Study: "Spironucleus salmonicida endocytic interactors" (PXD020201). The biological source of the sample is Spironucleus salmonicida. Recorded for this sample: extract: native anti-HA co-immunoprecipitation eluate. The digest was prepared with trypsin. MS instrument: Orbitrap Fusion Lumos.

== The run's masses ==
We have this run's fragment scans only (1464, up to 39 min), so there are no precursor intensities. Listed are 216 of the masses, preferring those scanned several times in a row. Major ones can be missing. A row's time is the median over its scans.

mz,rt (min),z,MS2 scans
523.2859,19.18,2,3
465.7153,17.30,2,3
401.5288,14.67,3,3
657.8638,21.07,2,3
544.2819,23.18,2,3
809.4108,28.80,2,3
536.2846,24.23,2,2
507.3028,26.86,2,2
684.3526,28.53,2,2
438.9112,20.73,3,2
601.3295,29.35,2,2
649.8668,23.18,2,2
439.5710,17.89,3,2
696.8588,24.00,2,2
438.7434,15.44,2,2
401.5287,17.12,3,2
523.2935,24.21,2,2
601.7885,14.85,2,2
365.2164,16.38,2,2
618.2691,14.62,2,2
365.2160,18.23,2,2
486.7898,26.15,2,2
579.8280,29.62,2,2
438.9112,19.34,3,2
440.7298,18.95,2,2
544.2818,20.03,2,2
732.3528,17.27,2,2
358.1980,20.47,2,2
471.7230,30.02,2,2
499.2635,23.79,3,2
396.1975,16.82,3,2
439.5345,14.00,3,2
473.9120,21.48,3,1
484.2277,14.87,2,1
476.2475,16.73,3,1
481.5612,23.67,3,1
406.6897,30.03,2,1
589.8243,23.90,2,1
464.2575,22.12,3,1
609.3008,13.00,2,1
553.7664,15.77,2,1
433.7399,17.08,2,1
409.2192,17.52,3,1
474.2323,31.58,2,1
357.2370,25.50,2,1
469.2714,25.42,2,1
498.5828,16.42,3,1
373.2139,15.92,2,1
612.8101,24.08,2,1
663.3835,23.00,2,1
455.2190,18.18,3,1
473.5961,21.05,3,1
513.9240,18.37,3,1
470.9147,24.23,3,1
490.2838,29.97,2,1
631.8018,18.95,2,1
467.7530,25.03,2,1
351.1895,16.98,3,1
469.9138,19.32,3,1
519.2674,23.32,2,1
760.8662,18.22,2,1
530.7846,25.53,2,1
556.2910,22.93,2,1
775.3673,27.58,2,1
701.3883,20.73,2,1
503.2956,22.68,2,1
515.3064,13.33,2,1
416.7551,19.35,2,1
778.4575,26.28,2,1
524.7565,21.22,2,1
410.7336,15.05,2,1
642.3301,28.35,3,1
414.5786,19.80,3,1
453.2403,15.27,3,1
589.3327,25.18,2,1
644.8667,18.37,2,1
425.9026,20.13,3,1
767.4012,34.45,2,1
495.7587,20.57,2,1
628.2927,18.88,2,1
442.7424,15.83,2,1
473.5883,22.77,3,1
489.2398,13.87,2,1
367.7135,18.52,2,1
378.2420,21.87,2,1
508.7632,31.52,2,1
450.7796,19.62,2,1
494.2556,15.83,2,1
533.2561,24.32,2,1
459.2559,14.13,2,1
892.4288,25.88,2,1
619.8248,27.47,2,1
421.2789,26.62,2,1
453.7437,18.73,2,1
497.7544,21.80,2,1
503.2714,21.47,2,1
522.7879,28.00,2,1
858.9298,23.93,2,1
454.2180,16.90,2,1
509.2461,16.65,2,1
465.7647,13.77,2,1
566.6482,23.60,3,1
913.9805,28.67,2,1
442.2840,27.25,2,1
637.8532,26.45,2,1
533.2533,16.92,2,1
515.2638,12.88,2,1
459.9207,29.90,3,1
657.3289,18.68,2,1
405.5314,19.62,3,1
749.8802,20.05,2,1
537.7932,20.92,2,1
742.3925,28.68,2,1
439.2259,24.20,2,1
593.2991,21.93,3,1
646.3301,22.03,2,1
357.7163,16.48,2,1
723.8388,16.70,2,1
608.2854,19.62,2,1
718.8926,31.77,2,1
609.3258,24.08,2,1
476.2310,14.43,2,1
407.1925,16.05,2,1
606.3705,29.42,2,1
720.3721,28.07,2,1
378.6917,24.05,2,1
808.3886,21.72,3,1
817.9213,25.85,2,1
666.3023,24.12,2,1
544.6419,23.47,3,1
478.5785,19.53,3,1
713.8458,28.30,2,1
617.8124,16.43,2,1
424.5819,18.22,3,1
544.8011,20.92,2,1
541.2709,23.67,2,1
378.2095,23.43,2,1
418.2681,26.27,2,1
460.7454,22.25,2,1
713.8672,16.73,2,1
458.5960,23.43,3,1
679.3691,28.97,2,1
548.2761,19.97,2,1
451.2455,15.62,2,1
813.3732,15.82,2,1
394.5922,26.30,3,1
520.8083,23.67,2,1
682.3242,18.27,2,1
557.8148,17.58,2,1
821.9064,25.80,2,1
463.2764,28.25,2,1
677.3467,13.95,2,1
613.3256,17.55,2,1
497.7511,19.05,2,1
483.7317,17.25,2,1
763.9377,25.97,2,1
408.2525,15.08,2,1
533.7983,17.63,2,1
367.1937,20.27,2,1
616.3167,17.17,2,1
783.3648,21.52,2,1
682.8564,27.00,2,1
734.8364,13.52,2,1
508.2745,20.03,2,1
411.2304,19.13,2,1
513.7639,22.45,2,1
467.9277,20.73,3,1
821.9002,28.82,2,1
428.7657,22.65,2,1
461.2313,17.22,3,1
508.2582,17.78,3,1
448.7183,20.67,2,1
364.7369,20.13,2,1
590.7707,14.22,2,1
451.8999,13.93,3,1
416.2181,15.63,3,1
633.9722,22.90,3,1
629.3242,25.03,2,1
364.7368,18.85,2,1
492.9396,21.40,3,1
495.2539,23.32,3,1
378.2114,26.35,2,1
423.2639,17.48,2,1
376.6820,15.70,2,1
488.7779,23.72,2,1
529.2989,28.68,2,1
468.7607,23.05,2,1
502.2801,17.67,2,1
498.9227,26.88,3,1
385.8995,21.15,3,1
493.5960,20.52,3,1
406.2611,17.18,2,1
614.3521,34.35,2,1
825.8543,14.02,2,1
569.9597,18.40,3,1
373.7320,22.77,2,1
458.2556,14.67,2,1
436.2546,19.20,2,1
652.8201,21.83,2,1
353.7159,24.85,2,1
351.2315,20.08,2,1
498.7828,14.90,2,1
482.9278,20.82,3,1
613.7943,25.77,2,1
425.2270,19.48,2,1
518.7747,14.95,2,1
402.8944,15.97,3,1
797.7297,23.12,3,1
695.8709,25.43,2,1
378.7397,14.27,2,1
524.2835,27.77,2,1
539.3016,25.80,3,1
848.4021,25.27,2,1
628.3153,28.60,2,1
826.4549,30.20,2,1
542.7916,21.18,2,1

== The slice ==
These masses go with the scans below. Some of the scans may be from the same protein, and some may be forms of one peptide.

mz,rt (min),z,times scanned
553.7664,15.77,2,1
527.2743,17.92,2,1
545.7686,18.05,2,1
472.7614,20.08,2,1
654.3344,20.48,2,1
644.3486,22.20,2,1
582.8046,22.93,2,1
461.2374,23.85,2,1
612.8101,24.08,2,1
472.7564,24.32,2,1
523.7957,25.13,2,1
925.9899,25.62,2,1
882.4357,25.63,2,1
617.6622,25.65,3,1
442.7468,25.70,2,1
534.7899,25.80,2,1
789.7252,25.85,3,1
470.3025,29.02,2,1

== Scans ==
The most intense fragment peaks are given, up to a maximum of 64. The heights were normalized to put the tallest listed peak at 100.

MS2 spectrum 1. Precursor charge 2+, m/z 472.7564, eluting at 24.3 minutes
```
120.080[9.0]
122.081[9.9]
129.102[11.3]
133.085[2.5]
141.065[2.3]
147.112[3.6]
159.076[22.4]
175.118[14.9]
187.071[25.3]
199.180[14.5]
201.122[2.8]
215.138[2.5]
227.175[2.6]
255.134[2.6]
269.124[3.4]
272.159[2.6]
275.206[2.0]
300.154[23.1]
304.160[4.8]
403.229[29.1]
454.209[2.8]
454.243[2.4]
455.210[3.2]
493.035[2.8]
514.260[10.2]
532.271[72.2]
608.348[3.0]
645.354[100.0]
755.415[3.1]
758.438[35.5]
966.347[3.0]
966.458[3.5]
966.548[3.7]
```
Suggested sequence: DALLEVER
Est. probability: 0.99
From: T-complex protein 1 subunit gamma (SS50377_18870, V6LBA5)
Fragment annotation: 159.076 a2 | 175.118 y1 | 187.071 b2 | 199.180 internal LL-CO | 227.175 internal LL | 272.159 a3 | 300.154 b3 | 304.160 y2 | 403.229 y3 | 514.260 y4-H2O | 532.271 y4 | 645.354 y5 | 758.438 y6

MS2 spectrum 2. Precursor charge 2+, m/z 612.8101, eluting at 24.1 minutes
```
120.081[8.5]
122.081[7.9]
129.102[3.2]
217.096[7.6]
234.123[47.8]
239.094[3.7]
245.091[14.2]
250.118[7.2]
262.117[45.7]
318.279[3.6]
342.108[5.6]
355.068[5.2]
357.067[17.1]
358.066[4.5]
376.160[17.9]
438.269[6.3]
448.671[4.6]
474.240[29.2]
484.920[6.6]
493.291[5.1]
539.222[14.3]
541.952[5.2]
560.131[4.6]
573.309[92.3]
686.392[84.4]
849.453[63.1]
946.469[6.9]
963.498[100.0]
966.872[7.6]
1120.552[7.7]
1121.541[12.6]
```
Suggested sequence: NFNYIVNQGR
Est. probability: 0.99
From: Tryptophanase (SS50377_10178, V6LYW6)
Fragment annotation: 120.081 immonium F | 234.123 a2 | 245.091 b2-NH3 | 262.117 b2 | 376.160 b3 | 474.240 y4 | 539.222 b4 | 573.309 y5 | 686.392 y6 | 849.453 y7 | 946.469 y8-NH3 | 963.498 y8

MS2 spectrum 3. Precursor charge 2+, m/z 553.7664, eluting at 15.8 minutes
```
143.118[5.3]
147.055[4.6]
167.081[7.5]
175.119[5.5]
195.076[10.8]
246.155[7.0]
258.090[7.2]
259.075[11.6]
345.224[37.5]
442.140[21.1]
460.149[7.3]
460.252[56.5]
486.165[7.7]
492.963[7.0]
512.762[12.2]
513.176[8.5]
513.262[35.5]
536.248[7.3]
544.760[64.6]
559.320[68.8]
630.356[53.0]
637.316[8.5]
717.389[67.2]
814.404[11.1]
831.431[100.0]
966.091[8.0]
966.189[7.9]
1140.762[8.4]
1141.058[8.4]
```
Suggested sequence: QM(ox)NSAVDVAR
Est. probability: 0.99
From: cysteine desulfurase (SS50377_15482, K7RUI6)
Fragment annotation: 175.119 y1 | 246.155 y2 | 258.090 b2-H2O | 259.075 b2-NH3 | 345.224 y3 | 460.149 b4-NH3 | 460.252 y4 | 544.760 parent-H2O++ | 559.320 y5 | 630.356 y6 | 717.389 y7 | 814.404 y8-NH3 | 831.431 y8

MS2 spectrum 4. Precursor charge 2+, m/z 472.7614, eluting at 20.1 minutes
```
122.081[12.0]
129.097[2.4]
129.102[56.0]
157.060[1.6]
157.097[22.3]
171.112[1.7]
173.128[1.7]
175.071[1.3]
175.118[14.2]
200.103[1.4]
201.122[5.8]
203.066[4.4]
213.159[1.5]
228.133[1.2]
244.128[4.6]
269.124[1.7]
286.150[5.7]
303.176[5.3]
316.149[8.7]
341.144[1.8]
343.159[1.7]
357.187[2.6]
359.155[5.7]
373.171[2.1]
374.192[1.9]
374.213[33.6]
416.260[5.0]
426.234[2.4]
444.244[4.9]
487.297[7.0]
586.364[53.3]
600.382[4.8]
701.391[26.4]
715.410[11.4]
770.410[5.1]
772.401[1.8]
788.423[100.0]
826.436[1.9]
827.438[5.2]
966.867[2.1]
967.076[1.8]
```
Suggested sequence: GVSDIVAQR
Est. probability: 0.98
From: T-complex protein 1 subunit gamma (SS50377_18870, V6LBA5)
Fragment annotation: 129.102 a2 | 157.097 b2 | 171.112 internal VA | 175.071 internal SD-CO | 175.118 y1 | 200.103 internal AQ | 203.066 internal SD | 213.159 internal IV | 244.128 b3 | 286.150 y2-NH3 | 303.176 y2 | 316.149 internal SDI | 341.144 b4-H2O | 357.187 y3-NH3 | 359.155 b4 | 374.213 y3 | 586.364 y5 | 701.391 y6 | 788.423 y7

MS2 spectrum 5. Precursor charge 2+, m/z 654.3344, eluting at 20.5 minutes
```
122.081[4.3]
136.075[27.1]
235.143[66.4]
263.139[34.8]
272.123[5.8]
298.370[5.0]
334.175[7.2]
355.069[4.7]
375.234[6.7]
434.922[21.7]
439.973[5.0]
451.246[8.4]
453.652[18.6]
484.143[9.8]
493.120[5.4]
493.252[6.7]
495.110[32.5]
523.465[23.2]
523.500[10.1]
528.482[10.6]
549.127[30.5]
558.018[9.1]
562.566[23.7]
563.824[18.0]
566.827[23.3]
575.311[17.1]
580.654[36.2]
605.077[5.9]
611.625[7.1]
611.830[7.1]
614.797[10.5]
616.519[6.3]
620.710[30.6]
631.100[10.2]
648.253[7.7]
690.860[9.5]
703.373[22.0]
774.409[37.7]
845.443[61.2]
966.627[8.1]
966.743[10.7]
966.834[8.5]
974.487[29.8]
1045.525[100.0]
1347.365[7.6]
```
Suggested sequence: YVAEAAQAESLR
Est. probability: 0.99
From: Uncharacterized protein (SS50377_26273, A0A9P8LQ10)
Fragment annotation: 136.075 immonium Y | 235.143 a2 | 263.139 b2 | 272.123 internal AEA | 334.175 b3 | 375.234 y3 | 575.311 y5 | 703.373 y6 | 774.409 y7 | 845.443 y8 | 974.487 y9 | 1045.525 y10

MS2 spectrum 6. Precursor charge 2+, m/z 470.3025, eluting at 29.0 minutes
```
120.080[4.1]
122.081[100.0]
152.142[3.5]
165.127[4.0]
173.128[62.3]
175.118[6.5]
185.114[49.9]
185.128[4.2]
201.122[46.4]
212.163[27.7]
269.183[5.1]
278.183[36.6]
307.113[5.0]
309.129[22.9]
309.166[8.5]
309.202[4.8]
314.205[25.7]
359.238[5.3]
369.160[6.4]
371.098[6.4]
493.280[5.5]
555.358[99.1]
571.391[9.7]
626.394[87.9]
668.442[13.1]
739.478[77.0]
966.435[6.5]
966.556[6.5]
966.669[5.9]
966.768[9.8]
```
Suggested sequence: SLIAPVLAR
Est. probability: 0.98
From: Uncharacterized protein (SS50377_26273, A0A9P8LQ10)
Fragment annotation: 173.128 a2 | 175.118 y1 | 185.128 internal IA | 201.122 b2 | 278.183 y5++ | 314.205 b3 | 359.238 y3 | 555.358 y5 | 626.394 y6 | 739.478 y7

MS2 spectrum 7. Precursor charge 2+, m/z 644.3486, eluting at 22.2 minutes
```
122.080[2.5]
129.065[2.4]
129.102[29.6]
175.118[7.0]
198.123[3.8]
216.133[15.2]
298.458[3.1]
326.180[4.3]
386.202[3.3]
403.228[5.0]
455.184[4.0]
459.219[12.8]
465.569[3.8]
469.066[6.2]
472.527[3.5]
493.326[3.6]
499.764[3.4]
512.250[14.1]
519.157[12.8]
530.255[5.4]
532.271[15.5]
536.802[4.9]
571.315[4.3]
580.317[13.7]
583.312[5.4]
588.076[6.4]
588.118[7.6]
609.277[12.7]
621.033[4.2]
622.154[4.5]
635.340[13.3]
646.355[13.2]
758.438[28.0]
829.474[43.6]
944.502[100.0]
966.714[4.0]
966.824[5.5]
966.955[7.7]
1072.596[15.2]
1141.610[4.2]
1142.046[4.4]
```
Compared with scan 1, the neutral mass is about 343.18 Da heavier. Shared peaks include scan 1's y1, y3, y4 and y6. Shifted by that mass: scan 1's b2 to 530.255 (b6 here).
Suggested sequence: GASKDALLEVER
Est. probability: 0.99
From: T-complex protein 1 subunit gamma (SS50377_18870, V6LBA5)
Fragment annotation: 129.065 b2 | 175.118 y1 | 198.123 internal SK-H2O | 216.133 internal SK | 326.180 b4-H2O | 386.202 y3-NH3 | 403.228 y3 | 459.219 b5 | 512.250 b6-H2O | 530.255 b6 | 532.271 y4 | 536.802 y9++ | 571.315 y10-H2O++ | 580.317 y10++ | 635.340 parent-H2O++ | 758.438 y6 | 829.474 y7 | 944.502 y8 | 1072.596 y9 | 1141.610 y10-H2O

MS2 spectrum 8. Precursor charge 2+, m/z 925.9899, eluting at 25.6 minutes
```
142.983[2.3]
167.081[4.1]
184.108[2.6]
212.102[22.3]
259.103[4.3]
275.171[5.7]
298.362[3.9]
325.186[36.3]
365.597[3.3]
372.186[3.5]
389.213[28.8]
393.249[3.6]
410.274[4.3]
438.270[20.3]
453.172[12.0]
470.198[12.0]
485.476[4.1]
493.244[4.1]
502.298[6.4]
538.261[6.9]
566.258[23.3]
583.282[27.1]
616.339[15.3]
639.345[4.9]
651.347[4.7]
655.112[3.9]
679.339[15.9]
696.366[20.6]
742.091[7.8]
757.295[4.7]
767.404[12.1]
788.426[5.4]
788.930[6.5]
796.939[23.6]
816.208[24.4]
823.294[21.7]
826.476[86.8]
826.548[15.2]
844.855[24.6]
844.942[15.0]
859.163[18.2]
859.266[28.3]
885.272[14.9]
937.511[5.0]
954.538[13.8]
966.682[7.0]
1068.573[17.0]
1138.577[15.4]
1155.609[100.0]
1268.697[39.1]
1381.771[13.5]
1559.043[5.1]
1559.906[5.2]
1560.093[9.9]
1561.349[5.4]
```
Suggested sequence: SGNPNLISNQPLNINGAK
Est. probability: 0.99
From: Uncharacterized protein (SS50377_17842, V6LP75)
Fragment annotation: 184.108 internal NP-CO | 212.102 internal NP | 259.103 b3 | 275.171 y3 | 325.186 internal PNL | 372.186 y4-NH3 | 389.213 y4 | 438.270 internal PNLI | 453.172 b5-NH3 | 470.198 b5 | 502.298 y5 | 566.258 b6-NH3 | 583.282 b6 | 616.339 y6 | 639.345 internal PNLISN | 679.339 b7-NH3 | 696.366 b7 | 788.426 y15-NH3++ | 788.930 y15-NH3++ 13C | 796.939 y15++ | 826.476 y8 | 937.511 y9-NH3 | 954.538 y9 | 1068.573 y10 | 1138.577 y11-NH3 | 1155.609 y11 | 1268.697 y12 | 1381.771 y13

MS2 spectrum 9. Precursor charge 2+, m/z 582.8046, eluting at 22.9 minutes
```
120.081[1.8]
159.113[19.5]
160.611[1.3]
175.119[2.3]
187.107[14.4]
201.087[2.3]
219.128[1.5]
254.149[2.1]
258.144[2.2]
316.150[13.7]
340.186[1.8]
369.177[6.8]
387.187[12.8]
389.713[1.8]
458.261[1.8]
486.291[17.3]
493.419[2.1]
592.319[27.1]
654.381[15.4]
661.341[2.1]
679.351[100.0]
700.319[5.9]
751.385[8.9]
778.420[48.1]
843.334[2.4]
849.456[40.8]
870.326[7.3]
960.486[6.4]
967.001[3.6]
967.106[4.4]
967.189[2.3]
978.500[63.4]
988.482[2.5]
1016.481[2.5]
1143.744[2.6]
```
Suggested sequence: SVEAVSGNFVR
Est. probability: 0.99
From: Tryptophanase (SS50377_10178, V6LYW6)
Fragment annotation: 120.081 immonium F | 159.113 a2 | 175.119 y1 | 187.107 b2 | 201.087 internal EA | 258.144 internal AVS | 316.150 b3 | 369.177 b4-H2O | 387.187 b4 | 389.713 y7++ | 592.319 y5 | 661.341 y6-H2O | 679.351 y6 | 778.420 y7 | 849.456 y8 | 960.486 y9-H2O | 978.500 y9

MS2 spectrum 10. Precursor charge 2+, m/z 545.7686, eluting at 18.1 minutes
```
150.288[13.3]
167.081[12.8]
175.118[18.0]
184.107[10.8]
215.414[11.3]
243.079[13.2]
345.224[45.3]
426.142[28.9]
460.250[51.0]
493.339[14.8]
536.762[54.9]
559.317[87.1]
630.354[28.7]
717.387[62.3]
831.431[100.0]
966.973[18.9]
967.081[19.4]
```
Against scan 3, the neutral mass is about 16.00 Da lighter. Recurring here: that scan's y1, y3, y4, y5, y6, y7 and y8.
Suggested sequence: QMNSAVDVAR
Est. probability: 0.99
From: cysteine desulfurase (SS50377_15482, K7RUI6)
Fragment annotation: 175.118 y1 | 243.079 b2-NH3 | 345.224 y3 | 460.250 y4 | 536.762 parent-H2O++ | 559.317 y5 | 630.354 y6 | 717.387 y7 | 831.431 y8

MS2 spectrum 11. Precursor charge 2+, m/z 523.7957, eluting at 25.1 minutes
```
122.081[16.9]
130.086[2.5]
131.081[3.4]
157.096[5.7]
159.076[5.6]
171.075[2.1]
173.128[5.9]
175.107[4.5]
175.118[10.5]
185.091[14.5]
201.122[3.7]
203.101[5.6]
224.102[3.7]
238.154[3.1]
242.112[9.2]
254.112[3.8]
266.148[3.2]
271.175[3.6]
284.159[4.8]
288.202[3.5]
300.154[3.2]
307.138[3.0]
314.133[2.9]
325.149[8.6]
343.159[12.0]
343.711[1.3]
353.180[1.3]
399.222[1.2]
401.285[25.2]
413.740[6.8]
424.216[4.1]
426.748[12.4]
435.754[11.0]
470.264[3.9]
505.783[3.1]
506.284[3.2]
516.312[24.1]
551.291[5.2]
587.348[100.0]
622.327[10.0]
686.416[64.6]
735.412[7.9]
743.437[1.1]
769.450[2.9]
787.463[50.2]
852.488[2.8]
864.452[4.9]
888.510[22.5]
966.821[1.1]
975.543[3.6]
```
Suggested sequence: ASTTVADIIR
Est. probability: 0.99
From: T-complex protein 1 subunit gamma (SS50377_18870, V6LBA5)
Fragment annotation: 131.081 a2 | 159.076 b2 | 173.128 internal TV-CO | 175.107 internal TT-CO | 175.118 y1 | 185.091 internal TT-H2O | 201.122 internal TV | 203.101 internal TT | 242.112 b3-H2O | 271.175 y2-NH3 | 288.202 y2 | 300.154 internal ADI | 343.159 b4-H2O | 343.711 y6++ | 399.222 internal VADI | 401.285 y3 | 435.754 y8-H2O++ | 516.312 y4 | 587.348 y5 | 686.416 y6 | 769.450 y7-H2O | 787.463 y7 | 888.510 y8 | 975.543 y9

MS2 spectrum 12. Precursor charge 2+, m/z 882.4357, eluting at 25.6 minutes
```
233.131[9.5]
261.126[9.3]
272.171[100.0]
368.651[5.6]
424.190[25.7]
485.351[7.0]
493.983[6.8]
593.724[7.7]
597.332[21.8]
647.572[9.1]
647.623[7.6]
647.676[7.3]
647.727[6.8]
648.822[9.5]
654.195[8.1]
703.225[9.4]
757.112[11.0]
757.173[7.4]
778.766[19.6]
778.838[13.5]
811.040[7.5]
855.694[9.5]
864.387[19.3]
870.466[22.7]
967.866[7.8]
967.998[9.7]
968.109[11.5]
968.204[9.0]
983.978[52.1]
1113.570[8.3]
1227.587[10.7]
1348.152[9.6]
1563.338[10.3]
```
Suggested sequence: M(ox)IYLDNQATTPIDPR
Est. probability: 0.90
From: cysteine desulfurase (SS50377_15482, K7RUI6)
Fragment annotation: 233.131 a2 | 261.126 b2 | 272.171 y2 | 424.190 b3 | 597.332 y5 | 870.466 y8 | 1227.587 y11

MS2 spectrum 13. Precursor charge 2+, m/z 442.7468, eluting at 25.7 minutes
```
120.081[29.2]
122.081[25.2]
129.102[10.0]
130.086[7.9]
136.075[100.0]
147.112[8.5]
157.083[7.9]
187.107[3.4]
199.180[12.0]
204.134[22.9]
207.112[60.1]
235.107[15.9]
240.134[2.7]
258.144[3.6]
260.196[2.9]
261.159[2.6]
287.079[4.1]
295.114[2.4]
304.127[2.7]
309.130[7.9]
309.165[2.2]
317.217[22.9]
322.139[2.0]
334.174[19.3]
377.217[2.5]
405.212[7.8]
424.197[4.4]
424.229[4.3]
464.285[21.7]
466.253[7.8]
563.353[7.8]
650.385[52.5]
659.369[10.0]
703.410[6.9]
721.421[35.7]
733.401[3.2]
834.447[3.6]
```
Suggested sequence: YASVFLGK
Est. probability: 0.99
From: Tryptophanase (SS50377_10178, V6LYW6)
Fragment annotation: 120.081 immonium F | 129.102 y1-H2O | 130.086 y1-NH3 | 136.075 immonium Y | 147.112 y1 | 187.107 y2-NH3 | 204.134 y2 | 207.112 a2 | 235.107 b2 | 240.134 internal ASV-H2O | 258.144 internal ASV | 261.159 internal FL | 304.127 b3-H2O | 317.217 y3 | 322.139 b3 | 334.174 internal SVF | 405.212 internal ASVF | 464.285 y4 | 563.353 y5 | 650.385 y6 | 703.410 y7-H2O | 721.421 y7

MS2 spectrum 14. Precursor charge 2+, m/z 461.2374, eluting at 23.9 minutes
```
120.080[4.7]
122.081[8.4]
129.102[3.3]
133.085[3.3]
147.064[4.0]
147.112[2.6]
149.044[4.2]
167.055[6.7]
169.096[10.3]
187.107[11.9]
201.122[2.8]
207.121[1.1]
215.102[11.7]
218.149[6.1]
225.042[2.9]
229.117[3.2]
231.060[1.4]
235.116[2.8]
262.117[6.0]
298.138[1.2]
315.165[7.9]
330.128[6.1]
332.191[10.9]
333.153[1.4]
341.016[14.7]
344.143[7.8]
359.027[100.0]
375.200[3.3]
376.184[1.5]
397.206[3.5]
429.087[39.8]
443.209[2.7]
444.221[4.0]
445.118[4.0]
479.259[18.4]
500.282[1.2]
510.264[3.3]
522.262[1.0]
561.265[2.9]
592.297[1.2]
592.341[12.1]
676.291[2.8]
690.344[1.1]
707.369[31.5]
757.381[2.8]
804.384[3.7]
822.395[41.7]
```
Suggested sequence: VDDLFNAK
Est. probability: 0.99
From: T-complex protein 1 subunit gamma (SS50377_18870, V6LBA5)
Fragment annotation: 120.080 immonium F | 129.102 y1-H2O | 147.112 y1 | 187.107 a2 | 201.122 y2-NH3 | 215.102 b2 | 218.149 y2 | 229.117 internal DL | 231.060 internal DD | 262.117 internal FN | 315.165 y3-NH3 | 330.128 b3 | 332.191 y3 | 333.153 internal FNA | 344.143 internal DDL | 375.200 internal LFN | 376.184 internal DLF | 443.209 b4 | 479.259 y4 | 592.341 y5 | 690.344 y6-NH3 | 707.369 y6 | 804.384 y7-H2O | 822.395 y7

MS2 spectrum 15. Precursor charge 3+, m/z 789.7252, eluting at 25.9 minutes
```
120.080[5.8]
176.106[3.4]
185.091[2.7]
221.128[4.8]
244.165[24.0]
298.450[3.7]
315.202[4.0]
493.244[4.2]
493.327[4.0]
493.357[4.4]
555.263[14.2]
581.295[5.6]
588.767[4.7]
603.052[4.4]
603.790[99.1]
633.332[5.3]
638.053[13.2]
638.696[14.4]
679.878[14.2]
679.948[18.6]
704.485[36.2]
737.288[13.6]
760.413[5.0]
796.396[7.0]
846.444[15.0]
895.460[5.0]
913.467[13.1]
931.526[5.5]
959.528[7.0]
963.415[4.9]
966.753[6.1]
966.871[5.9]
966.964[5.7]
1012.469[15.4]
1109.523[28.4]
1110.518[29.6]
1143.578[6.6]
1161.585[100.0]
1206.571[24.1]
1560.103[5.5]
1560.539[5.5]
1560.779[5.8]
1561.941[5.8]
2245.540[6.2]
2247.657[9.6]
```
Suggested sequence: FTGTRPVSISDPPSEYGNFAPK
Est. probability: 0.90
From: Uncharacterized protein (SS50377_12152, V6LU39)
Fragment annotation: 120.080 immonium F | 185.091 internal PS | 221.128 a2 | 244.165 y2 | 315.202 y3 | 555.263 y10++ | 581.295 b11++ | 603.790 y11++ | 633.332 y6 | 796.396 y7 | 846.444 b8 | 931.526 a9 | 959.528 b9 | 1012.469 y9 | 1109.523 y10 | 1110.518 y10 13C | 1143.578 b11-H2O | 1161.585 b11 | 1206.571 y11

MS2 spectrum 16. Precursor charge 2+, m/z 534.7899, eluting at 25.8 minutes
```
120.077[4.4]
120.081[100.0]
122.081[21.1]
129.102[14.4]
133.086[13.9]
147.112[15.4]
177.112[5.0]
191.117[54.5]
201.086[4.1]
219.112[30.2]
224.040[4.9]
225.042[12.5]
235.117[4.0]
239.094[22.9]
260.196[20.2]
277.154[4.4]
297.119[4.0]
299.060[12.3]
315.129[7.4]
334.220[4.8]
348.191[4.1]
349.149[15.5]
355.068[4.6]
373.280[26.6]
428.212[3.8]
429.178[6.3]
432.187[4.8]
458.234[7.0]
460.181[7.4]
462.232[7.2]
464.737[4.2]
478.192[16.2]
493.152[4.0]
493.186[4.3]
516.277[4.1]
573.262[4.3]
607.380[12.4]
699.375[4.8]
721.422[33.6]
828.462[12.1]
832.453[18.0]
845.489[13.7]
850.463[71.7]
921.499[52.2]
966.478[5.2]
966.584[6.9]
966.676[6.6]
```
Suggested sequence: FAENAYLIK
Est. probability: 0.99
From: Tryptophanase (SS50377_10178, V6LYW6)
Fragment annotation: 120.081 immonium F | 129.102 y1-H2O | 147.112 y1 | 191.117 a2 | 201.086 internal AE | 219.112 b2 | 260.196 y2 | 277.154 internal YL | 297.119 internal AEN-H2O | 315.129 internal AEN | 348.191 internal AYL | 349.149 internal NAY | 373.280 y3 | 462.232 internal NAYL | 478.192 internal ENAY | 607.380 y5 | 721.422 y6 | 832.453 y7-H2O | 850.463 y7 | 921.499 y8

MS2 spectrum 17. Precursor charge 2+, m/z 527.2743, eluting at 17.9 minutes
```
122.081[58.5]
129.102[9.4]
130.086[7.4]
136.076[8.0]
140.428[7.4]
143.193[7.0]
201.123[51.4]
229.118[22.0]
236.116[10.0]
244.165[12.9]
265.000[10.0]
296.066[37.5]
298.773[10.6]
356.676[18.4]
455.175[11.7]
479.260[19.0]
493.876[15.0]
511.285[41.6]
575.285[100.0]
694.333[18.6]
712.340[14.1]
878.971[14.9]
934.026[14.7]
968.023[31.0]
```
Suggested sequence: DIIHPSM(ox)PK
Est. probability: 0.85
From: T-complex protein 1 subunit gamma (SS50377_18870, V6LBA5)
Fragment annotation: 129.102 y1-H2O | 130.086 y1-NH3 | 201.123 a2 | 229.118 b2 | 244.165 y2 | 356.676 y6++ | 479.260 b4 | 511.285 y5-CH4SO | 575.285 y5 | 694.333 y6-H2O | 712.340 y6

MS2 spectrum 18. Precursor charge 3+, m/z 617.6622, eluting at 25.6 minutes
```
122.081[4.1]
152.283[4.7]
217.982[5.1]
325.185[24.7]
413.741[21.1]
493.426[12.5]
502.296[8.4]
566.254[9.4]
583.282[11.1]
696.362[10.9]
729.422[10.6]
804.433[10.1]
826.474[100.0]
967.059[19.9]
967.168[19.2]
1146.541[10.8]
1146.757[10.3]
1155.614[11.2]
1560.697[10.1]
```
Same neutral mass as scan 8, at another charge and at about the same time. The peaks in common include that scan's b6, b7, y5, y8 and y11.
Suggested sequence: SGNPNLISNQPLNINGAK
Est. probability: 0.90
From: Uncharacterized protein (SS50377_17842, V6LP75)
Fragment annotation: 325.185 internal PNL | 413.741 y8++ | 502.296 y5 | 566.254 b6-NH3 | 583.282 b6 | 696.362 b7 | 729.422 y7 | 826.474 y8 | 1155.614 y11

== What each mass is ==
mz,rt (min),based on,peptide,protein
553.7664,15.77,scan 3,QM(ox)NSAVDVAR,cysteine desulfurase (K7RUI6)
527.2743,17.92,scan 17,DIIHPSM(ox)PK,T-complex protein 1 subunit gamma (V6LBA5)
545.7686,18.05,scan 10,QMNSAVDVAR,cysteine desulfurase (K7RUI6)
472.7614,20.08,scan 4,GVSDIVAQR,T-complex protein 1 subunit gamma (V6LBA5)
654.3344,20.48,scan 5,YVAEAAQAESLR,Uncharacterized protein (A0A9P8LQ10)
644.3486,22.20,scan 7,GASKDALLEVER,T-complex protein 1 subunit gamma (V6LBA5)
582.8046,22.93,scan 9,SVEAVSGNFVR,Tryptophanase (V6LYW6)
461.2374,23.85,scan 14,VDDLFNAK,T-complex protein 1 subunit gamma (V6LBA5)
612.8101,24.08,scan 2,NFNYIVNQGR,Tryptophanase (V6LYW6)
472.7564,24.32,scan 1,DALLEVER,T-complex protein 1 subunit gamma (V6LBA5)
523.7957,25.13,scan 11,ASTTVADIIR,T-complex protein 1 subunit gamma (V6LBA5)
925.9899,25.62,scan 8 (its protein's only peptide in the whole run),SGNPNLISNQPLNINGAK,Uncharacterized protein (V6LP75) (rests on one peptide)
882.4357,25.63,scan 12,M(ox)IYLDNQATTPIDPR,cysteine desulfurase (K7RUI6)
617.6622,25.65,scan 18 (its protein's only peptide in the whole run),SGNPNLISNQPLNINGAK,Uncharacterized protein (V6LP75) (rests on one peptide)
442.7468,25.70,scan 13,YASVFLGK,Tryptophanase (V6LYW6)
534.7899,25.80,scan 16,FAENAYLIK,Tryptophanase (V6LYW6)
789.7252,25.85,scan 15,FTGTRPVSISDPPSEYGNFAPK,Uncharacterized protein (V6LU39)
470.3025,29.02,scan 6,SLIAPVLAR,Uncharacterized protein (A0A9P8LQ10)

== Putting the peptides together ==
- Scans 1, 4, 7, 11, 14 and 17: 6 peptides of T-complex protein 1 subunit gamma (SS50377_18870, V6LBA5). These scans cover residues 27-36, 219-227, 291-299, 374-385 and 515-522 of its 526 residues.
- Scans 2, 9, 13 and 16: 4 peptides of Tryptophanase (SS50377_10178, V6LYW6). These scans cover residues 142-149, 164-173, 321-329 and 510-520 of its 575 residues.
- Scans 3, 10 and 12: 2 peptides of cysteine desulfurase (SS50377_15482, K7RUI6). These scans cover residues 1-15 and 40-49 of its 399 residues.
- Scans 5 and 6: 2 peptides of Uncharacterized protein (SS50377_26273, A0A9P8LQ10). These scans cover residues 7-18 and 142-150 of its 445 residues.